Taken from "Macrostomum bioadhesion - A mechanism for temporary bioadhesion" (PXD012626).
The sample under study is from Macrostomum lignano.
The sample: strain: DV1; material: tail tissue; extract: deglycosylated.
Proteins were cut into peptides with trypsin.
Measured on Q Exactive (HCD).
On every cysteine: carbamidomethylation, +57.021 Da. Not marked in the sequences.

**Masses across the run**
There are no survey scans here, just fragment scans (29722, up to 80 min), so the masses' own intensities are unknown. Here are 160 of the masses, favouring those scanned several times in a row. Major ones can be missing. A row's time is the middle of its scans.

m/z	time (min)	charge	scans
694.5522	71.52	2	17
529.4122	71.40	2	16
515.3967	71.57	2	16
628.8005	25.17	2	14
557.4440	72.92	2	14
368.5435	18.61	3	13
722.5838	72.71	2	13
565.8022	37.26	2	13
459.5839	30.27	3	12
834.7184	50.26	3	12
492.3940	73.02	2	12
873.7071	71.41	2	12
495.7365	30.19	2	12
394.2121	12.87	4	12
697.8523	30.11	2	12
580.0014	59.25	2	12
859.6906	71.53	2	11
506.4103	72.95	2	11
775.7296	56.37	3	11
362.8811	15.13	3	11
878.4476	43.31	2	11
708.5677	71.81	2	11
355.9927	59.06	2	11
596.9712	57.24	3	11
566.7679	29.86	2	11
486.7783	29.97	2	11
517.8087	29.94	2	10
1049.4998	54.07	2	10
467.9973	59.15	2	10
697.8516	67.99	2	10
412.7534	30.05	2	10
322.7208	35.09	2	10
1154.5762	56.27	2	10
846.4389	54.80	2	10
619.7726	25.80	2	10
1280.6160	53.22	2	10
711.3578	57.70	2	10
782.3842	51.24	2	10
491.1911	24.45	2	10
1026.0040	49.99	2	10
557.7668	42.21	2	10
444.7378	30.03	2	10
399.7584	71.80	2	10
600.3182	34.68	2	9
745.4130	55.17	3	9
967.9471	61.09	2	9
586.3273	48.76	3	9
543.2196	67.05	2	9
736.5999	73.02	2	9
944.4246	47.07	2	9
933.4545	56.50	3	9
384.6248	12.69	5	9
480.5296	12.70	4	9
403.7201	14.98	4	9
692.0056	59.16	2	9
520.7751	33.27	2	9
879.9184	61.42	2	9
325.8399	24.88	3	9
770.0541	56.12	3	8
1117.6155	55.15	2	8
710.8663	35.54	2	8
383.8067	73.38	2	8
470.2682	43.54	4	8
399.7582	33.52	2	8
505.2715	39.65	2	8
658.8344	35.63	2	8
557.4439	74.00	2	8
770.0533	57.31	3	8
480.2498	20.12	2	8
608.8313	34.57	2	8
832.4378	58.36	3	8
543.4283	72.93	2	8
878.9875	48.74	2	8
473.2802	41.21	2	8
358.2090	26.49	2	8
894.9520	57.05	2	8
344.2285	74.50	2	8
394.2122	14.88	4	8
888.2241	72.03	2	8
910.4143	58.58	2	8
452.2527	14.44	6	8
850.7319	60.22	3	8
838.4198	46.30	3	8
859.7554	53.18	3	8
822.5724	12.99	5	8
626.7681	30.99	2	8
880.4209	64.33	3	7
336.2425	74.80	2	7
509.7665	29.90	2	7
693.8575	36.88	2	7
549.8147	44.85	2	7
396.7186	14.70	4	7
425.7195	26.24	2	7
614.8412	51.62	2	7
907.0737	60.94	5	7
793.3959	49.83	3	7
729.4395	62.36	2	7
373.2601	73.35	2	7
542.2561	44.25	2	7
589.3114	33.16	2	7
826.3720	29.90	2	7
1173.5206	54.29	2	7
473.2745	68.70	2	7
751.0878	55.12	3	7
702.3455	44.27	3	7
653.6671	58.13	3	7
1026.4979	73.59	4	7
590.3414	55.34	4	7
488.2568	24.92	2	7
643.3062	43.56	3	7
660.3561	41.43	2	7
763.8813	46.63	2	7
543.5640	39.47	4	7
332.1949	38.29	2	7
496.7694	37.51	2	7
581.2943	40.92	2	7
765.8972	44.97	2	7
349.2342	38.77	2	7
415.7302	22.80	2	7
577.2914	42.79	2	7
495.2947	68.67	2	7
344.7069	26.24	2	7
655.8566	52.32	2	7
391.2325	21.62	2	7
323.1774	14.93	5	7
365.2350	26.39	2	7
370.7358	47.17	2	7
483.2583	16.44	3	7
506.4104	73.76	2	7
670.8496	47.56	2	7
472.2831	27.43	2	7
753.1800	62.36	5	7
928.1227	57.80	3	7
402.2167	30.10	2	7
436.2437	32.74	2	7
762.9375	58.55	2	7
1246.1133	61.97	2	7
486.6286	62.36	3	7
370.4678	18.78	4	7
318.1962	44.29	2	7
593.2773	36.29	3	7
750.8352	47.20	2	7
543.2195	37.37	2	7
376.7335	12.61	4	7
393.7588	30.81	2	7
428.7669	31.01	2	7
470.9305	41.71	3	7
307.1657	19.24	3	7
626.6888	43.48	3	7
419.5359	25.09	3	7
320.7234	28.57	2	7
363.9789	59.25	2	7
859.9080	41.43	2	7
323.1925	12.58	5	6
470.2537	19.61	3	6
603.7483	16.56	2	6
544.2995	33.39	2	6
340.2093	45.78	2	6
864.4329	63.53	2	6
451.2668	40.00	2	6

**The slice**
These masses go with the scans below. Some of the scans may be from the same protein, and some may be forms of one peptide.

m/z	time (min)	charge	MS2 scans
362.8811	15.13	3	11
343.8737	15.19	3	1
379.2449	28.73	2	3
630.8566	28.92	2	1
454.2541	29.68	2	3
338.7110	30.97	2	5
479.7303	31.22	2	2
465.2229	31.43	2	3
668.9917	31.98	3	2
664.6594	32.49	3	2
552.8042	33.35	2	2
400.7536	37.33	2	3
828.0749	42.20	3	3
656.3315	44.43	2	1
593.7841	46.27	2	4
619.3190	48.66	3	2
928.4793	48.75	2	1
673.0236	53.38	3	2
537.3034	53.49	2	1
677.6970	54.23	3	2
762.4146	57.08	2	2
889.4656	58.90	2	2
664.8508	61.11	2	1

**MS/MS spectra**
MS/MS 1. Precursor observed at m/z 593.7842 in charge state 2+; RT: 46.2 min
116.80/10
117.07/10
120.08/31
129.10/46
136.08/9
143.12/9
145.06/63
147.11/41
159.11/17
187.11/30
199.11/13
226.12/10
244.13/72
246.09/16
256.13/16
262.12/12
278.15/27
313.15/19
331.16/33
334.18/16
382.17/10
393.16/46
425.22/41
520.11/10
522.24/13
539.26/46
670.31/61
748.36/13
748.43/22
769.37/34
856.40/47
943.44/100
Peptide: SGVSSVMNFMK (very high)
Fragment ions: {"943.44": "y8", "244.13": "b3", "145.06": "b2", "670.31": "y5", "856.40": "y7", "129.10": "y1-H2O", "539.26": "y4", "393.16": "internal MNF", "425.22": "y3", "147.11": "y1", "769.37": "y6", "331.16": "b4", "120.08": "Imm-F", "187.11": "internal VS", "278.15": "y2", "313.15": "b4-H2O", "159.11": "internal VS-CO", "246.09": "internal MN", "522.24": "y4-NH3", "262.12": "internal NF", "226.12": "b3-H2O", "117.07": "a2"}

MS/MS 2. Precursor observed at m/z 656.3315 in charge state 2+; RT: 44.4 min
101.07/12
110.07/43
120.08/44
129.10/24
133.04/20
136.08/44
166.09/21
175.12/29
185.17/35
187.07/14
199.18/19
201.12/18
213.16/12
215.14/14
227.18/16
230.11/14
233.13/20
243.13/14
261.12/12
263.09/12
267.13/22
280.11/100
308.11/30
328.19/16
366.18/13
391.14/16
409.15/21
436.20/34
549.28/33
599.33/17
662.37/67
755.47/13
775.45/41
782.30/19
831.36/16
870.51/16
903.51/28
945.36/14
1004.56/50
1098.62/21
Peptide: CFTQILLTCR (low) or CFTQILITCR (low)
I/L variants: identical fragment masses.
Fragment ions under the best match: {"280.11": "a2", "662.37": "y5", "1004.56": "y8", "120.08": "Imm-F", "775.45": "y6", "436.20": "y3", "549.28": "y4", "308.11": "b2", "175.12": "y1", "903.51": "y7", "409.15": "b3", "133.04": "a1", "199.18": "internal IL-CO", "391.14": "b3-H2O", "227.18": "internal IL", "230.11": "internal TQ", "215.14": "internal LT", "101.07": "Imm-Q"}

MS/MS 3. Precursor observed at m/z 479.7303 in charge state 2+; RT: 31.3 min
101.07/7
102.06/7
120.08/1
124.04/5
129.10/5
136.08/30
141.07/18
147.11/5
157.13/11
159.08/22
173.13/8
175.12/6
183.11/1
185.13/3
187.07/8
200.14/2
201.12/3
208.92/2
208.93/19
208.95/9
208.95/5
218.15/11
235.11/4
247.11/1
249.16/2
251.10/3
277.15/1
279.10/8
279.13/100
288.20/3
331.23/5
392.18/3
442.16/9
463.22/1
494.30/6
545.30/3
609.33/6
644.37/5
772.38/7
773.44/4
Peptide: GEYDYLAK (very high)
Fragment ions: {"136.08": "Imm-Y", "159.08": "a2", "218.15": "y2", "442.16": "internal YDY", "187.07": "b2", "102.06": "Imm-E", "609.33": "y5", "494.30": "y4", "331.23": "y3", "129.10": "y1-H2O", "147.11": "y1", "201.12": "y2-NH3", "392.18": "internal DYL", "200.14": "y2-H2O", "463.22": "internal DYLA"}

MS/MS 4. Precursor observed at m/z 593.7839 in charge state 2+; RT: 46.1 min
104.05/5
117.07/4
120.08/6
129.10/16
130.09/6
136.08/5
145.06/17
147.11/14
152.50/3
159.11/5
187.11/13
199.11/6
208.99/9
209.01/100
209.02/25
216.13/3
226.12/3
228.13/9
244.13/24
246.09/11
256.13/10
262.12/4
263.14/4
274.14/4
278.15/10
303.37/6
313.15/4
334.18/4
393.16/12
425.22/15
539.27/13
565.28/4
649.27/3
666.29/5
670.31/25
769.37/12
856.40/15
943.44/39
The same precursor as scan 1 and at about the same time. Shared peaks include that scan's y1, y2, y3, y4, y5, y6, y7 and y8.
Peptide: SGVSSVMNFMK (very high)
Fragment ions: {"943.44": "y8", "670.31": "y5", "244.13": "b3", "145.06": "b2", "129.10": "y1-H2O", "856.40": "y7", "425.22": "y3", "147.11": "y1", "539.27": "y4", "187.11": "internal VS", "393.16": "internal MNF", "769.37": "y6", "246.09": "internal MN", "278.15": "y2", "256.13": "internal VSS-H2O", "130.09": "y1-NH3", "120.08": "Imm-F", "159.11": "internal VS-CO", "104.05": "Imm-M", "117.07": "a2", "274.14": "internal VSS", "313.15": "b4-H2O", "262.12": "internal NF", "216.13": "a3", "226.12": "b3-H2O"}

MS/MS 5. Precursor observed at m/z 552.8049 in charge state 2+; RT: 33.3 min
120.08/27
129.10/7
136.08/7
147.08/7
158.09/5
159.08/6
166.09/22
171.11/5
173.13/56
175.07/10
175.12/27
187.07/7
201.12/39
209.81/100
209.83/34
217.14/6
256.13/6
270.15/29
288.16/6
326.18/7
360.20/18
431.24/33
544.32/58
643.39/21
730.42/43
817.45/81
Peptide: SSISSVIAANR (very high)
Fragment ions: {"817.45": "y8", "544.32": "y5", "173.13": "internal SI-CO", "730.42": "y7", "201.12": "internal SI", "431.24": "y4", "270.15": "b3-H2O", "175.12": "y1", "643.39": "y6", "360.20": "y3", "175.07": "b2", "147.08": "a2", "288.16": "b3", "158.09": "y1-NH3"}

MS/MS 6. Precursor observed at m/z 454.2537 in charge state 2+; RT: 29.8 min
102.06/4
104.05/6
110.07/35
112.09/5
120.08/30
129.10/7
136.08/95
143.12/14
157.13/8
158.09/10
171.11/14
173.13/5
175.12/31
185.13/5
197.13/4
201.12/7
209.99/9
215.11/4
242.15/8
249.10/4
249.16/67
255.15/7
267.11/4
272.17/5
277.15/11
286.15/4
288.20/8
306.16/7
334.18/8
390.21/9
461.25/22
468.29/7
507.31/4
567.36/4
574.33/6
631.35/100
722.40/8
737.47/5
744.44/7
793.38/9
Peptide: YIGLASAGR (very high)
Fragment ions: {"631.35": "y7", "136.08": "Imm-Y", "249.16": "a2", "175.12": "y1", "461.25": "y5", "143.12": "internal IG-CO", "171.11": "internal IG", "277.15": "b2", "158.09": "y1-NH3", "390.21": "y4", "157.13": "internal LA-CO", "334.18": "b3", "242.15": "internal GLA", "744.44": "y8", "574.33": "y6", "112.09": "Imm-R-NH3", "185.13": "internal LA", "215.11": "y2-NH3", "286.15": "y3-NH3"}

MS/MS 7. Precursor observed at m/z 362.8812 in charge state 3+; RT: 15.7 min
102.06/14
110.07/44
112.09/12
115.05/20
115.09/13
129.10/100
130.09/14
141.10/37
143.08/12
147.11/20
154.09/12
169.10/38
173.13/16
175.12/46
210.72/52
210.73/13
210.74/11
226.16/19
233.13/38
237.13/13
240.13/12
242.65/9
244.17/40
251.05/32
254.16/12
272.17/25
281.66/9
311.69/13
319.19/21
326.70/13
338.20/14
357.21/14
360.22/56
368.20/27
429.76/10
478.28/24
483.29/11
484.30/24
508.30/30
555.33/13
Peptide: GGPRPPPRPR (very high)
Fragment ions: {"360.22": "y6++", "175.12": "y1", "233.13": "b5++", "508.30": "y4-NH3", "368.20": "b4", "272.17": "y2", "478.28": "y8-NH3++", "115.05": "b2", "357.21": "precursor-NH3+++", "311.69": "y5++", "254.16": "y2-H2O", "112.09": "Imm-R-NH3", "429.76": "y7-NH3++", "281.66": "b6++"}

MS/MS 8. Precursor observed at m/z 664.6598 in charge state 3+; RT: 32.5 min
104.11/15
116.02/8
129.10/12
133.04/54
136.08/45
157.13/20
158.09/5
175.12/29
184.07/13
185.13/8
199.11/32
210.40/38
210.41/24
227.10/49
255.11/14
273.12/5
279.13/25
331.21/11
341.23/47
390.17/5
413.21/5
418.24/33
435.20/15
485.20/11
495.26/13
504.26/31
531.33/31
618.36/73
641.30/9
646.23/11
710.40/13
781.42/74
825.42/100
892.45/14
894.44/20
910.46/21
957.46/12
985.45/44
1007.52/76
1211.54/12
Peptide: AIRPTGGGDCPEYSLSGVR (very high)
Fragment ions: {"825.42": "b9", "1007.52": "y9", "781.42": "y7", "618.36": "y6", "133.04": "Imm-C(cam)", "227.10": "internal PE", "341.23": "b3", "136.08": "Imm-Y", "985.45": "b10", "418.24": "y4", "199.11": "internal PT", "531.33": "y5", "504.26": "y9++", "175.12": "y1", "910.46": "y8", "157.13": "a2", "892.45": "y8-H2O", "495.26": "y9-H2O++", "710.40": "b8", "957.46": "a10", "1211.54": "b12", "331.21": "y3", "485.20": "internal PTGGGD", "185.13": "b2", "158.09": "y1-NH3", "413.21": "b9++", "390.17": "internal PEY", "273.12": "internal TGGG"}

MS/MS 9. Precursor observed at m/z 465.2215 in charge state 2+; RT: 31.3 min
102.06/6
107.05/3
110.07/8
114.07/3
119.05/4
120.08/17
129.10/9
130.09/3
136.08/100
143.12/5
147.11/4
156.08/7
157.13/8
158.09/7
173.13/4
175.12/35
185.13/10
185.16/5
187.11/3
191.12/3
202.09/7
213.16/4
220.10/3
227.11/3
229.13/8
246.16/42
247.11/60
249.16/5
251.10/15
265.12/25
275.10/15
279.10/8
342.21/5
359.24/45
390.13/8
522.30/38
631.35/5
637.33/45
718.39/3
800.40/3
Peptide: EYDYLAR (very high)
Fragment ions: {"136.08": "Imm-Y", "637.33": "y5", "359.24": "y3", "246.16": "y2", "522.30": "y4", "175.12": "y1", "265.12": "a2", "275.10": "b2-H2O", "251.10": "internal YD-CO", "185.13": "internal LA", "279.10": "internal YD", "229.13": "y2-NH3", "157.13": "internal LA-CO", "390.13": "b3-H2O", "158.09": "y1-NH3", "102.06": "a1", "342.21": "y3-NH3", "800.40": "y6"}

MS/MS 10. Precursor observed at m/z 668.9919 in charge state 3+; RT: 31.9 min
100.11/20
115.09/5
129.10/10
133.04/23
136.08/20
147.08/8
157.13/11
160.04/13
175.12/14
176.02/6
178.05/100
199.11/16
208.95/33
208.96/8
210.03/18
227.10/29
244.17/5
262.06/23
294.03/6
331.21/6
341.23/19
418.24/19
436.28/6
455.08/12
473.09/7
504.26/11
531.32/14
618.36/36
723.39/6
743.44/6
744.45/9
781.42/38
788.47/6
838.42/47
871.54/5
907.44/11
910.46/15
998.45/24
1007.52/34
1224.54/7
Peptide: AIRPNGGGDCPEYSLSGVR (very high)
Fragment ions: {"838.42": "b9", "781.42": "y7", "618.36": "y6", "1007.52": "y9", "227.10": "internal PE", "998.45": "b10", "133.04": "Imm-C(cam)", "136.08": "Imm-Y", "418.24": "y4", "341.23": "b3", "199.11": "internal PE-CO", "910.46": "y8", "175.12": "y1", "531.32": "y5", "504.26": "y9++", "157.13": "a2", "1224.54": "b12", "331.21": "y3", "723.39": "b8"}

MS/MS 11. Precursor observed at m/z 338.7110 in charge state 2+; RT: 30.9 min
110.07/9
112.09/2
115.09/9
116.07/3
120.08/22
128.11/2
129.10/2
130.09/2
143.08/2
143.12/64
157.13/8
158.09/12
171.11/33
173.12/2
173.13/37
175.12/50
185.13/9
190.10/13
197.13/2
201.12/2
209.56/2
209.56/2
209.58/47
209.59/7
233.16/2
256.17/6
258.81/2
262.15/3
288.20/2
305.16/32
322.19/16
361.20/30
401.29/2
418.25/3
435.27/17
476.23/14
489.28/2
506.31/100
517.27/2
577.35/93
Peptide: unassigned

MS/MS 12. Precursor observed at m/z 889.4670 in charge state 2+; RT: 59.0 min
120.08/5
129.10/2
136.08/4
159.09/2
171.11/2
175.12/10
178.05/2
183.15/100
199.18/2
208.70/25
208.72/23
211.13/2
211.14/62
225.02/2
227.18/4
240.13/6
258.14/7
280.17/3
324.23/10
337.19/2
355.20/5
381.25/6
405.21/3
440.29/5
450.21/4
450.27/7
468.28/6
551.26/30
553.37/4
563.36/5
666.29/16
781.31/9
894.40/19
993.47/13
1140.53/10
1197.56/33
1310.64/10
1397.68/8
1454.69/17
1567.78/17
Peptide: PILGSLGFVIDDTGSMR (very high)
Fragment ions: {"183.15": "a2", "211.14": "b2", "1197.56": "y11", "551.26": "y5", "894.40": "y8", "1454.69": "y14", "1567.78": "y15", "666.29": "y6", "993.47": "y9", "1140.53": "y10", "1310.64": "y12", "324.23": "b3", "175.12": "y1", "781.31": "y7", "1397.68": "y13", "450.27": "b5-H2O", "258.14": "internal LGS", "468.28": "b5", "381.25": "b4", "240.13": "internal LGS-H2O", "120.08": "Imm-F", "440.29": "a5", "563.36": "b6-H2O", "450.21": "y4", "227.18": "internal IL", "405.21": "internal SLGF", "199.18": "internal IL-CO", "171.11": "internal LG"}

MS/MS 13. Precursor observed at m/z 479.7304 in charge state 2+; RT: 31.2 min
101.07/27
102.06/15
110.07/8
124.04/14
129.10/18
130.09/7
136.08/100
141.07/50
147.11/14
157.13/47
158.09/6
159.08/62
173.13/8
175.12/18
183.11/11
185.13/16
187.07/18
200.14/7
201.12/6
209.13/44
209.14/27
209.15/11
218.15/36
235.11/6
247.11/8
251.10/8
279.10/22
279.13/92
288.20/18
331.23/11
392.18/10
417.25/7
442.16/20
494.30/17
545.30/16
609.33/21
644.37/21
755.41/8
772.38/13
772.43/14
The same precursor as scan 3 and at about the same time. Recurring here: scan 3's b2, y1, y2, y3, y4 and y5.
Peptide: GEYDYLAK (very high)
Fragment ions: {"136.08": "Imm-Y", "159.08": "a2", "218.15": "y2", "609.33": "y5", "442.16": "internal YDY", "187.07": "b2", "129.10": "y1-H2O", "494.30": "y4", "102.06": "Imm-E", "147.11": "y1", "772.38": "y6", "331.23": "y3", "392.18": "internal DYL", "130.09": "y1-NH3", "200.14": "y2-H2O", "201.12": "y2-NH3"}

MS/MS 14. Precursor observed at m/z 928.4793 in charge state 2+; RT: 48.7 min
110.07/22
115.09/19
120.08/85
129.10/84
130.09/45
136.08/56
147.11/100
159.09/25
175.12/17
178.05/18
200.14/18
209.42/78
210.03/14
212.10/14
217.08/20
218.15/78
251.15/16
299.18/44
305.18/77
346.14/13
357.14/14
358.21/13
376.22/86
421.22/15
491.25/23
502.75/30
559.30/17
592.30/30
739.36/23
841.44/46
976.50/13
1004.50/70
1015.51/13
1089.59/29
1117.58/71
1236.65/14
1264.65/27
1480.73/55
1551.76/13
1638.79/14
Peptide: AARPNSMLYLFTDASAK (high)
Fragment ions: {"147.11": "y1", "376.22": "y4", "120.08": "Imm-F", "129.10": "y1-H2O", "218.15": "y2", "305.18": "y3", "1117.58": "b10", "1004.50": "b9", "136.08": "Imm-Y", "1480.73": "b13", "841.44": "b8", "130.09": "y1-NH3", "299.18": "b3", "502.75": "b9++", "592.30": "y6", "1089.59": "a10", "1264.65": "b11", "739.36": "y7", "491.25": "y5", "217.08": "internal TD", "115.09": "a2", "200.14": "y2-H2O", "559.30": "b10++", "421.22": "b8++", "1638.79": "b15", "212.10": "internal PN", "1236.65": "a11", "1551.76": "b14", "976.50": "a9", "358.21": "y4-H2O", "1015.51": "y9"}

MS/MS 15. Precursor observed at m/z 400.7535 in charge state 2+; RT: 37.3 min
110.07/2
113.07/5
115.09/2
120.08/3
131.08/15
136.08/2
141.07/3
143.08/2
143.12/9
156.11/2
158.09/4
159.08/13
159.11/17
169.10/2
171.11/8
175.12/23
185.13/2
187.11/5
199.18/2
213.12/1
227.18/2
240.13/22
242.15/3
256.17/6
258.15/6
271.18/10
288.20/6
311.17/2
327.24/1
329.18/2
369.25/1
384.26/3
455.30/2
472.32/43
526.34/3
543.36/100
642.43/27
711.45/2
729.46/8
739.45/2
Peptide: ASVAALLR (very high)
Fragment ions: {"543.36": "y5", "472.32": "y4", "642.43": "y6", "175.12": "y1", "240.13": "b3-H2O", "159.11": "internal SV-CO", "131.08": "a2", "159.08": "b2", "271.18": "y2-NH3", "143.12": "internal VA-CO", "729.46": "y7", "171.11": "internal VA", "258.15": "b3", "288.20": "y2", "256.17": "internal AAL", "187.11": "internal SV", "158.09": "y1-NH3", "141.07": "b2-H2O", "242.15": "internal VAA", "384.26": "y3-NH3", "526.34": "y5-NH3", "455.30": "y4-NH3", "169.10": "internal SV-H2O", "329.18": "b4", "185.13": "internal AL", "227.18": "internal LL", "311.17": "b4-H2O", "199.18": "internal LL-CO", "143.08": "internal AA", "115.09": "internal AA-CO", "711.45": "y7-H2O", "369.25": "internal AALL"}

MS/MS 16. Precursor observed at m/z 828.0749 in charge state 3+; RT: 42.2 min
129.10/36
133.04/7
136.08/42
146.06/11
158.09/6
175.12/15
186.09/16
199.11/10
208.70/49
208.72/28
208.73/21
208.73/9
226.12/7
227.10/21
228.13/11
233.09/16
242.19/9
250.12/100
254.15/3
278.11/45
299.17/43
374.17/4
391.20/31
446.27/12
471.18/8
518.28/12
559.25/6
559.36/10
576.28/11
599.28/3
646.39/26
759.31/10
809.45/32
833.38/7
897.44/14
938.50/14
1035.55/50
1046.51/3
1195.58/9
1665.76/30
Peptide: NYINAIKPSGGGDCPEYSLSAIR (very high)
Fragment ions: {"250.12": "a2", "1035.55": "y9", "278.11": "b2", "299.17": "internal INA", "136.08": "Imm-Y", "809.45": "y7", "391.20": "b3", "1665.76": "y16", "646.39": "y6", "227.10": "internal PE", "186.09": "internal NA", "175.12": "y1", "897.44": "y17++", "938.50": "y8", "446.27": "y4", "518.28": "y9++", "576.28": "b5", "228.13": "internal IN", "199.11": "internal PE-CO", "559.36": "y5", "1195.58": "y10", "242.19": "internal IK", "471.18": "internal PSGGGD", "133.04": "Imm-C(cam)", "833.38": "y16++", "158.09": "y1-NH3", "559.25": "b5-NH3", "374.17": "b3-NH3", "1046.51": "y20++"}

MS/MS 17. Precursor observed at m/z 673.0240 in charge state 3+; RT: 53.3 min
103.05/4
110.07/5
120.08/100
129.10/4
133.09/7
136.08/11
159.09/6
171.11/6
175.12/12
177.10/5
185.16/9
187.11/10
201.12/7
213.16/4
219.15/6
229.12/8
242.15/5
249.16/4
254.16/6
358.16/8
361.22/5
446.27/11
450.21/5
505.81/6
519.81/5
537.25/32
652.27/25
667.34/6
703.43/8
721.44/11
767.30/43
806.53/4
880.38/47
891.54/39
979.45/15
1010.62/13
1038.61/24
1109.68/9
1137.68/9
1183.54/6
Peptide: PRPILGSLGFVIDDSGSMR (very high)
Fragment ions: {"120.08": "Imm-F", "880.38": "y8", "767.30": "y7", "891.54": "b9", "537.25": "y5", "652.27": "y6", "1038.61": "b10", "979.45": "y9", "1010.62": "a10", "175.12": "y1", "446.27": "b9++", "721.44": "b7", "1137.68": "b11", "1109.68": "a11", "185.16": "internal VI-CO", "703.43": "b7-H2O", "229.12": "internal ID", "201.12": "internal SL", "667.34": "precursor-NH3+++", "254.16": "b2", "1183.54": "y11", "171.11": "internal LG", "519.81": "b10++", "450.21": "y4", "361.22": "b7++", "213.16": "internal VI"}

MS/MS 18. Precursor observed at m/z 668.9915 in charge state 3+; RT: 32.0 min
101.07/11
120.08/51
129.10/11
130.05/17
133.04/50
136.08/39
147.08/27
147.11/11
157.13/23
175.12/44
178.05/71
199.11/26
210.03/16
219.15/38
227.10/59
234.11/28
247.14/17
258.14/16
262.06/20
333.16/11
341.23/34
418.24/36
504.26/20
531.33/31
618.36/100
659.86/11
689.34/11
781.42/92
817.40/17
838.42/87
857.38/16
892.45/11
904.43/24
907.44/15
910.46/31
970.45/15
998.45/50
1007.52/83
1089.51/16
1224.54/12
The same precursor as scan 10 and at about the same time. The peaks in common include scan 10's y1, y4, y5, y6, y7, y8, y9 and y9++.
Peptide: AIRPNGGGDCPEYSLSGVR (very high)
Fragment ions: {"618.36": "y6", "781.42": "y7", "838.42": "b9", "1007.52": "y9", "227.10": "internal PE", "133.04": "Imm-C(cam)", "998.45": "b10", "175.12": "y1", "136.08": "Imm-Y", "418.24": "y4", "341.23": "b3", "910.46": "y8", "531.33": "y5", "199.11": "internal PE-CO", "157.13": "a2", "504.26": "y9++", "258.14": "internal LSG", "857.38": "b17-H2O++", "970.45": "a10", "1224.54": "b12", "892.45": "y8-H2O"}

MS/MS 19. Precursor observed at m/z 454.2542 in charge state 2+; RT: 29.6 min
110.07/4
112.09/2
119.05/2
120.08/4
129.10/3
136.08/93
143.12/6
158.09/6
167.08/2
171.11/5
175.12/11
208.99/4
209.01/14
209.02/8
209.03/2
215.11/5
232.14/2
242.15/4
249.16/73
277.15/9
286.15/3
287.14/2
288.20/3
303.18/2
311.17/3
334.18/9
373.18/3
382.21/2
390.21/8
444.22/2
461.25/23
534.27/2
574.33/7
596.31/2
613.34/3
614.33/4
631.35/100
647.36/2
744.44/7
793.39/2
The same precursor as scan 6 and at about the same time. Shared peaks include that scan's b2, b3, y1, y4, y5, y6, y7 and y8.
Peptide: YIGLASAGR (very high)
Fragment ions: {"631.35": "y7", "136.08": "Imm-Y", "249.16": "a2", "461.25": "y5", "175.12": "y1", "277.15": "b2", "334.18": "b3", "390.21": "y4", "744.44": "y8", "574.33": "y6", "143.12": "internal IG-CO", "158.09": "y1-NH3", "171.11": "internal IG", "215.11": "y2-NH3", "242.15": "internal GLA", "614.33": "y7-NH3", "373.18": "y4-NH3", "286.15": "y3-NH3", "613.34": "y7-H2O", "232.14": "y2", "112.09": "Imm-R-NH3", "303.18": "y3", "444.22": "y5-NH3", "287.14": "internal ASAG"}

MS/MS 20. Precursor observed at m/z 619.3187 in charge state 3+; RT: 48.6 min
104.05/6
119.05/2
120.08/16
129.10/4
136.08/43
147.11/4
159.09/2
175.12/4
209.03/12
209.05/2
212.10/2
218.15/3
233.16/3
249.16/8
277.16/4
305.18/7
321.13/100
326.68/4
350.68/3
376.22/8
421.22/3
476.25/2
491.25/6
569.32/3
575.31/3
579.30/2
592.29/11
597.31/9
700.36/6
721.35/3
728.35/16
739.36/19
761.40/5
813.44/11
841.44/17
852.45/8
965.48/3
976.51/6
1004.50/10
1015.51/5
The same neutral mass as scan 14, in a different charge state and at about the same time. The peaks in common include that scan's y1, y2, y3, y4, y5, y6, y7 and y9.
Peptide: AARPNSMLYLFTDASAK (very high)
Fragment ions: {"136.08": "Imm-Y", "739.36": "y7", "841.44": "b8", "120.08": "Imm-F", "728.35": "b7", "592.29": "y6", "813.44": "a8", "1004.50": "b9", "597.31": "b6", "852.45": "y8", "376.22": "y4", "249.16": "internal LY-CO", "305.18": "y3", "700.36": "a7", "104.05": "Imm-M", "976.51": "a9", "491.25": "y5", "1015.51": "y9", "129.10": "y1-H2O", "147.11": "y1", "277.16": "internal LY", "218.15": "y2", "721.35": "y7-H2O", "421.22": "b8++", "569.32": "a6", "212.10": "internal PN", "579.30": "b6-H2O"}

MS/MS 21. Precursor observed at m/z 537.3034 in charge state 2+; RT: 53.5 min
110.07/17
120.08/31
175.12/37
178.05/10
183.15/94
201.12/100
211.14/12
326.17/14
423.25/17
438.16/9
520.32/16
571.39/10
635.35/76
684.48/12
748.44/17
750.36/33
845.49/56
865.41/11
Peptide: DLPIDFVVR (high)
Fragment ions: {"201.12": "a2", "183.15": "internal LP-CO", "635.35": "y5", "845.49": "y7", "175.12": "y1", "120.08": "Imm-F", "748.44": "y6", "423.25": "y7++", "520.32": "y4", "326.17": "b3", "211.14": "internal LP"}

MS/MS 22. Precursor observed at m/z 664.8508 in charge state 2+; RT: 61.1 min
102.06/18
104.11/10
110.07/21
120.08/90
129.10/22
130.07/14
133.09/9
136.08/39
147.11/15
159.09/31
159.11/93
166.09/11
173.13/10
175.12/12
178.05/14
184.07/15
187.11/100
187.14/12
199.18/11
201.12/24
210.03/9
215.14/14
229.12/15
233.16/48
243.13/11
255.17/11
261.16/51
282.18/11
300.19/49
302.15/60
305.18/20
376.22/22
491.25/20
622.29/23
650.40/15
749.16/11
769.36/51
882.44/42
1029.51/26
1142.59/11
Peptide: SVLFLFMDASAK (very high)
Fragment ions: {"187.11": "b2", "159.11": "a2", "120.08": "Imm-F", "261.16": "internal LF", "769.36": "y7", "300.19": "b3", "233.16": "internal LF-CO", "882.44": "y8", "1029.51": "y9", "201.12": "y2-NH3", "622.29": "y6", "129.10": "y1-H2O", "376.22": "y4", "491.25": "y5", "305.18": "y3", "147.11": "y1", "282.18": "b3-H2O", "1142.59": "y10"}

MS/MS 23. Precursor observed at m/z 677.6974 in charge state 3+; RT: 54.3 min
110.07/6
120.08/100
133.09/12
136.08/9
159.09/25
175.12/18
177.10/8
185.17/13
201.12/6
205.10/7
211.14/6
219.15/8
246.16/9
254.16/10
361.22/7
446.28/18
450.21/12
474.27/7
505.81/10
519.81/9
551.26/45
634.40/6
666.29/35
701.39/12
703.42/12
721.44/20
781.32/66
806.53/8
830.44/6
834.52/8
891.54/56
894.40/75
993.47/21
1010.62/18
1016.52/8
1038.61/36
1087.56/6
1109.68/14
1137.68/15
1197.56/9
Against scan 12, this peptide measures about 253.15 Da heavier. Shared peaks include that scan's y1, y4, y5, y6, y7, y8, y9 and y11. Moved by the same mass: that scan's b4 to 634.40 (b6 here), b5 to 721.44 (b7 here).
Peptide: PRPILGSLGFVIDDTGSMR (very high)
Fragment ions: {"120.08": "Imm-F", "894.40": "y8", "781.32": "y7", "891.54": "b9", "551.26": "y5", "1038.61": "b10", "666.29": "y6", "993.47": "y9", "721.44": "b7", "1010.62": "a10", "446.28": "b9++", "175.12": "y1", "1137.68": "b11", "1109.68": "a11", "450.21": "y4", "703.42": "b7-H2O", "254.16": "b2", "1197.56": "y11", "519.81": "b10++", "806.53": "a8", "177.10": "internal GF-CO", "834.52": "b8", "361.22": "b7++", "205.10": "internal GF", "211.14": "internal PI", "634.40": "b6", "201.12": "internal SL"}

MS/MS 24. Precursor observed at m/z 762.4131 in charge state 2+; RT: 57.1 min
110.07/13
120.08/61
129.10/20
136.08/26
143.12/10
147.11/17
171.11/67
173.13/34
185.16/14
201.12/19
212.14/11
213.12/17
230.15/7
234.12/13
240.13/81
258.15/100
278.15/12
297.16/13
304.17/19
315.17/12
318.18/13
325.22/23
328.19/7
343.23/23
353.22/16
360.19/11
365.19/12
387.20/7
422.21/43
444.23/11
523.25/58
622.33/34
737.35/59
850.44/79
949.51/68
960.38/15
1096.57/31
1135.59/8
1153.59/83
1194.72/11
Peptide: LGSLGFVIDVTGSMK (very high)
Fragment ions: {"258.15": "b3", "1153.59": "y11", "240.13": "b3-H2O", "850.44": "y8", "949.51": "y9", "171.11": "b2", "120.08": "Imm-F", "737.35": "y7", "523.25": "y5", "422.21": "y4", "173.13": "internal SL-CO", "622.33": "y6", "1096.57": "y10", "129.10": "y1-H2O", "201.12": "internal SL", "304.17": "internal GFV", "147.11": "y1", "353.22": "b4-H2O", "318.18": "internal LGF", "315.17": "internal GSLG", "278.15": "y2", "365.19": "y3", "143.12": "a2", "1135.59": "y11-H2O", "328.19": "internal VID", "230.15": "a3"}

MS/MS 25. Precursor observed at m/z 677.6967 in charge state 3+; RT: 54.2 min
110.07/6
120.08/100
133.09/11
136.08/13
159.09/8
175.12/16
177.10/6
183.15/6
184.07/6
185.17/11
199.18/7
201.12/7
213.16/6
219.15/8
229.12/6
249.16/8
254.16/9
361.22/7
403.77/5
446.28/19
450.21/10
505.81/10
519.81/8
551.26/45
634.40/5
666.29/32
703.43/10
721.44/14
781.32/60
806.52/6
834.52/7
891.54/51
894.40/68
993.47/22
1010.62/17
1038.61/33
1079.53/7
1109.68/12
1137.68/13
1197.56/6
The same precursor as scan 23 and at about the same time. The peaks in common include scan 23's y1, y4, y5, y6, y7, y8, y9 and y11.
Peptide: PRPILGSLGFVIDDTGSMR (very high)
Fragment ions: {"120.08": "Imm-F", "894.40": "y8", "781.32": "y7", "891.54": "b9", "551.26": "y5", "1038.61": "b10", "666.29": "y6", "993.47": "y9", "446.28": "b9++", "1010.62": "a10", "175.12": "y1", "721.44": "b7", "1137.68": "b11", "1109.68": "a11", "185.17": "internal VI-CO", "703.43": "b7-H2O", "450.21": "y4", "254.16": "b2", "519.81": "b10++", "361.22": "b7++", "201.12": "internal SL", "834.52": "b8", "1197.56": "y11", "229.12": "internal ID", "806.52": "a8", "213.16": "internal VI", "634.40": "b6"}

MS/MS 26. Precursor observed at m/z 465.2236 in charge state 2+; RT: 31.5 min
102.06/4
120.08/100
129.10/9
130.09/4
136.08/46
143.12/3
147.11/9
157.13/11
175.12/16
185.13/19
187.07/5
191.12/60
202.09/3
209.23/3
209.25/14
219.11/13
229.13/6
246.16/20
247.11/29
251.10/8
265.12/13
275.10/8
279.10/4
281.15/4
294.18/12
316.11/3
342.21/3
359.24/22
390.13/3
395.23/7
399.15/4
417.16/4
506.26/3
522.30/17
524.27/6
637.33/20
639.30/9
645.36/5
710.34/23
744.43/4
Same precursor as scan 9 and at about the same time. The peaks in common include that scan's y1, y2, y3, y4 and y5.
Peptide: EYDYLAR (very high)
Fragment ions: {"136.08": "Imm-Y", "359.24": "y3", "637.33": "y5", "246.16": "y2", "522.30": "y4", "175.12": "y1", "265.12": "a2", "275.10": "b2-H2O", "229.13": "y2-NH3", "102.06": "a1", "390.13": "b3-H2O", "342.21": "y3-NH3"}

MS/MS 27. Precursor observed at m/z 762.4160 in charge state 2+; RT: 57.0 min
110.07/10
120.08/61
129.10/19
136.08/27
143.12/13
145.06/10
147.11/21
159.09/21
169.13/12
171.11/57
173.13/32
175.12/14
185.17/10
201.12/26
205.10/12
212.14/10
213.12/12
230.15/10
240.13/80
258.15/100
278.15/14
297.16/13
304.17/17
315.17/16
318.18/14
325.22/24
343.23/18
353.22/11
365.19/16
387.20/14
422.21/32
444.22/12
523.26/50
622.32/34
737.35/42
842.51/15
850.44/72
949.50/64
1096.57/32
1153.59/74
The same precursor as scan 24 and at about the same time. Recurring here: scan 24's y4, y5, y6, y7, y8, y9, y10 and y11.
Peptide: LGSLGFVIDVTGSMK (high)
Fragment ions: {"258.15": "b3", "240.13": "b3-H2O", "1153.59": "y11", "850.44": "y8", "949.50": "y9", "120.08": "Imm-F", "171.11": "b2", "523.26": "y5", "737.35": "y7", "622.32": "y6", "173.13": "internal SL-CO", "422.21": "y4", "1096.57": "y10", "201.12": "internal SL", "147.11": "y1", "129.10": "y1-H2O", "304.17": "internal GFV", "315.17": "internal GSLG", "365.19": "y3", "278.15": "y2", "318.18": "internal LGF", "143.12": "a2", "205.10": "internal GF", "353.22": "b4-H2O", "230.15": "a3", "145.06": "internal GS"}

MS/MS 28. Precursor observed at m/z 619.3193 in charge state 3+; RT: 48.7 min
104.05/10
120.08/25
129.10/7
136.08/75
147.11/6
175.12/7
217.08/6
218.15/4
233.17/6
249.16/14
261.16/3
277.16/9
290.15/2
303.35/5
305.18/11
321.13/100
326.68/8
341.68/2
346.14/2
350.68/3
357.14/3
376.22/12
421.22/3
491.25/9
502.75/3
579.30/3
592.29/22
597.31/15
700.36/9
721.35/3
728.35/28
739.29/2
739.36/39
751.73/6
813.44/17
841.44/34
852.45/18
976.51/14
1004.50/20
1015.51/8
Same precursor as scan 20 and at about the same time. The peaks in common include scan 20's y2, y3, y4, y5, y6, y7, y8 and y9.
Peptide: AARPNSMLYLFTDASAK (very high)
Fragment ions: {"136.08": "Imm-Y", "739.36": "y7", "841.44": "b8", "728.35": "b7", "120.08": "Imm-F", "592.29": "y6", "1004.50": "b9", "852.45": "y8", "813.44": "a8", "597.31": "b6", "976.51": "a9", "249.16": "internal LY-CO", "376.22": "y4", "305.18": "y3", "104.05": "Imm-M", "277.16": "internal LY", "491.25": "y5", "700.36": "a7", "1015.51": "y9", "129.10": "y1-H2O", "233.17": "internal LF-CO", "147.11": "y1", "217.08": "internal TD", "218.15": "y2", "721.35": "y7-H2O", "421.22": "b8++", "502.75": "b9++", "261.16": "internal LF", "579.30": "b6-H2O", "290.15": "b6-H2O++"}

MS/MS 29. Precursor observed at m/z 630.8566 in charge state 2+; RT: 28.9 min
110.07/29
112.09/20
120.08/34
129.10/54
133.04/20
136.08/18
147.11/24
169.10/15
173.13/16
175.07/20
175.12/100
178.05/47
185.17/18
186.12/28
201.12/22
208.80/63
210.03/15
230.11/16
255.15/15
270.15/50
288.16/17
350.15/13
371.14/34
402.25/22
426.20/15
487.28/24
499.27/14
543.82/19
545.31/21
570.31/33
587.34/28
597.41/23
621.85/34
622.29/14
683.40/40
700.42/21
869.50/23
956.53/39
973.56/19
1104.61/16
Compared with scan 5, this peptide measures about 156.10 Da heavier. Shared peaks include that scan's b2, b3 and y1. Moved by the same mass: scan 5's y4 to 587.34 (y5 here), y5 to 700.42 (y6 here), y8 to 973.56 (y9 here).
Peptide: SSISSVIAANRR (high)
Fragment ions: {"175.12": "y1", "270.15": "b3-H2O", "683.40": "y6-NH3", "956.53": "y9-NH3", "621.85": "precursor-H2O++", "570.31": "y5-NH3", "587.34": "y5", "487.28": "y9++", "869.50": "y8-NH3", "201.12": "internal SI", "700.42": "y6", "175.07": "b2", "112.09": "Imm-R-NH3", "543.82": "y10++", "973.56": "y9", "288.16": "b3", "173.13": "internal SI-CO", "499.27": "y4-NH3"}

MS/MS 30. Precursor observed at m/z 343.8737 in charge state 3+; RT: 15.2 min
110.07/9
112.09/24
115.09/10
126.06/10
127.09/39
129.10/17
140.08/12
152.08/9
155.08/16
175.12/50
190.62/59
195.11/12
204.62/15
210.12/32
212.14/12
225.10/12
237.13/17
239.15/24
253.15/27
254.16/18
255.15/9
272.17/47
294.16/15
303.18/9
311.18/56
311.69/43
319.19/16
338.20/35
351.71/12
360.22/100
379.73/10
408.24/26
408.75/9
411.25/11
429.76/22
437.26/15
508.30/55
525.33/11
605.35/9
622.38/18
Compared with scan 7, the neutral mass is about 57.02 Da lighter. Recurring here: scan 7's y1, y2, y5++ and y6++. Shifted by that mass, divided by the ion's charge: that scan's b4 to 311.18 (b3 here), b5++ to 204.62 (b4++ here), b6++ to 253.15 (b5++ here).
Peptide: GPRPPPRPR (very high)
Fragment ions: {"360.22": "y6++", "311.18": "b3", "508.30": "y4-NH3", "175.12": "y1", "272.17": "y2", "311.69": "y5++", "127.09": "a2", "338.20": "precursor-NH3+++", "253.15": "b5++", "408.24": "b4", "112.09": "Imm-R-NH3", "429.76": "y7-NH3++", "254.16": "y2-H2O", "622.38": "y5", "155.08": "b2", "204.62": "b4++", "294.16": "b3-NH3", "195.11": "internal PP", "351.71": "y6-NH3++", "525.33": "y4", "411.25": "y3-NH3", "379.73": "b7++", "255.15": "y2-NH3", "303.18": "y5-NH3++", "605.35": "y5-NH3"}

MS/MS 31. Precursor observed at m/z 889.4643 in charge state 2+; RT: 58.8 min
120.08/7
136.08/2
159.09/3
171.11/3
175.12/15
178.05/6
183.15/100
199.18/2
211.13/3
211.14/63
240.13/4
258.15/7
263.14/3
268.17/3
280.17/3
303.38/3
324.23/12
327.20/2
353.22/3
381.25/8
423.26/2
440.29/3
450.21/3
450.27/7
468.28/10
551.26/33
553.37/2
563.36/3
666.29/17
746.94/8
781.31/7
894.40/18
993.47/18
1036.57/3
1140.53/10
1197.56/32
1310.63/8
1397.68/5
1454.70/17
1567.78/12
The same precursor as scan 12 and at about the same time. Shared peaks include scan 12's y8, y9, y10, y11, y12, y13, y14 and y15.
Peptide: PILGSLGFVIDDTGSMR (very high)
Fragment ions: {"183.15": "a2", "211.14": "b2", "551.26": "y5", "1197.56": "y11", "993.47": "y9", "894.40": "y8", "1454.70": "y14", "666.29": "y6", "175.12": "y1", "1567.78": "y15", "324.23": "b3", "1140.53": "y10", "468.28": "b5", "1310.63": "y12", "381.25": "b4", "120.08": "Imm-F", "258.15": "internal LGS", "450.27": "b5-H2O", "781.31": "y7", "1397.68": "y13", "240.13": "internal LGS-H2O", "440.29": "a5", "171.11": "internal LG", "563.36": "b6-H2O", "450.21": "y4"}

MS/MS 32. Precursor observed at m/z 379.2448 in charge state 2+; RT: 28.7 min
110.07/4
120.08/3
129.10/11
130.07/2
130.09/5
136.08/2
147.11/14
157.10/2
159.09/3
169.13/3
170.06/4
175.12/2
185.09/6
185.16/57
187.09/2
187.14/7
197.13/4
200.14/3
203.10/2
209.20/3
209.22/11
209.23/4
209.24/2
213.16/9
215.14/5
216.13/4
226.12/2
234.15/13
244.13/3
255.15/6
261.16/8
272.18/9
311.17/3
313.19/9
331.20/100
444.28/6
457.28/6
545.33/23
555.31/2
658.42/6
Peptide: VITLPSK (very high)
Fragment ions: {"331.20": "y3", "185.16": "a2", "545.33": "y5", "147.11": "y1", "234.15": "y2", "129.10": "y1-H2O", "313.19": "y3-H2O", "213.16": "b2", "187.14": "internal IT-CO", "444.28": "y4", "185.09": "internal PS", "658.42": "y6", "130.09": "y1-NH3", "215.14": "internal IT", "197.13": "internal IT-H2O", "216.13": "y2-H2O", "157.10": "internal PS-CO"}

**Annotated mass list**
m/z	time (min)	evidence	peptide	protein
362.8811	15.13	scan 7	GGPRPPPRPR	VWFA domain-containing protein (A0A267H255)
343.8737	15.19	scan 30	GPRPPPRPR	VWFA domain-containing protein (A0A267H255)
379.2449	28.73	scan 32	VITLPSK	VWFA domain-containing protein (A0A267H255)
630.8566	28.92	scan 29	SSISSVIAANRR	VWFA domain-containing protein (A0A267H255)
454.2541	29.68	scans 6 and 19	YIGLASAGR	VWFA domain-containing protein (A0A267H255)
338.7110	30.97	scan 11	unknown	-
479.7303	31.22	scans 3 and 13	GEYDYLAK	VWFA domain-containing protein (A0A267H255)
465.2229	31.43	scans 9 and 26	EYDYLAR	VWFA domain-containing protein (A0A267H255)
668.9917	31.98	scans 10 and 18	AIRPNGGGDCPEYSLSGVR	VWFA domain-containing protein (A0A267H255)
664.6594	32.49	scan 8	AIRPTGGGDCPEYSLSGVR	a variant or close relative of VWFA domain-containing protein (A0A267H255)
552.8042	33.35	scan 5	SSISSVIAANR	VWFA domain-containing protein (A0A267H255)
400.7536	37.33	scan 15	ASVAALLR	VWFA domain-containing protein (A0A267H255)
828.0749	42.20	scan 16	NYINAIKPSGGGDCPEYSLSAIR	VWFA domain-containing protein (A0A267H255)
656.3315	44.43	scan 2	CFTQILLTCR (I or L uncertain)	VWFA domain-containing protein (A0A267H255)
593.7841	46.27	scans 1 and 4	SGVSSVMNFMK	VWFA domain-containing protein (A0A267H255)
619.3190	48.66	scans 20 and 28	AARPNSMLYLFTDASAK	VWFA domain-containing protein (A0A267H255)
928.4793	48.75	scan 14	AARPNSMLYLFTDASAK	VWFA domain-containing protein (A0A267H255)
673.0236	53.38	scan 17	PRPILGSLGFVIDDSGSMR	a variant or close relative of VWFA domain-containing protein (A0A267H255)
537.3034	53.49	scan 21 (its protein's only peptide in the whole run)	DLPIDFVVR	Caspase-3-like (A0A1I8H9H3) (rests on one peptide)
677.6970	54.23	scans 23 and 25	PRPILGSLGFVIDDTGSMR	VWFA domain-containing protein (A0A267H255)
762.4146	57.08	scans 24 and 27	LGSLGFVIDVTGSMK	VWFA domain-containing protein (A0A267H255)
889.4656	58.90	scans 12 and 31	PILGSLGFVIDDTGSMR	VWFA domain-containing protein (A0A267H255)
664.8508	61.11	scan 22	SVLFLFMDASAK	VWFA domain-containing protein (A0A267H255)

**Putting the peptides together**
- Scans 1, 2, 3, 4, 5, 6, 7, 8, 9, 10, 12, 13, 14, 15, 16, 17, 18, 19, 20, 22, 23, 24, 25, 26, 27, 28, 29, 30, 31 and 32: 20 peptides of VWFA domain-containing protein (BOX15_Mlig025149g2, A0A267H255) or of its close relatives.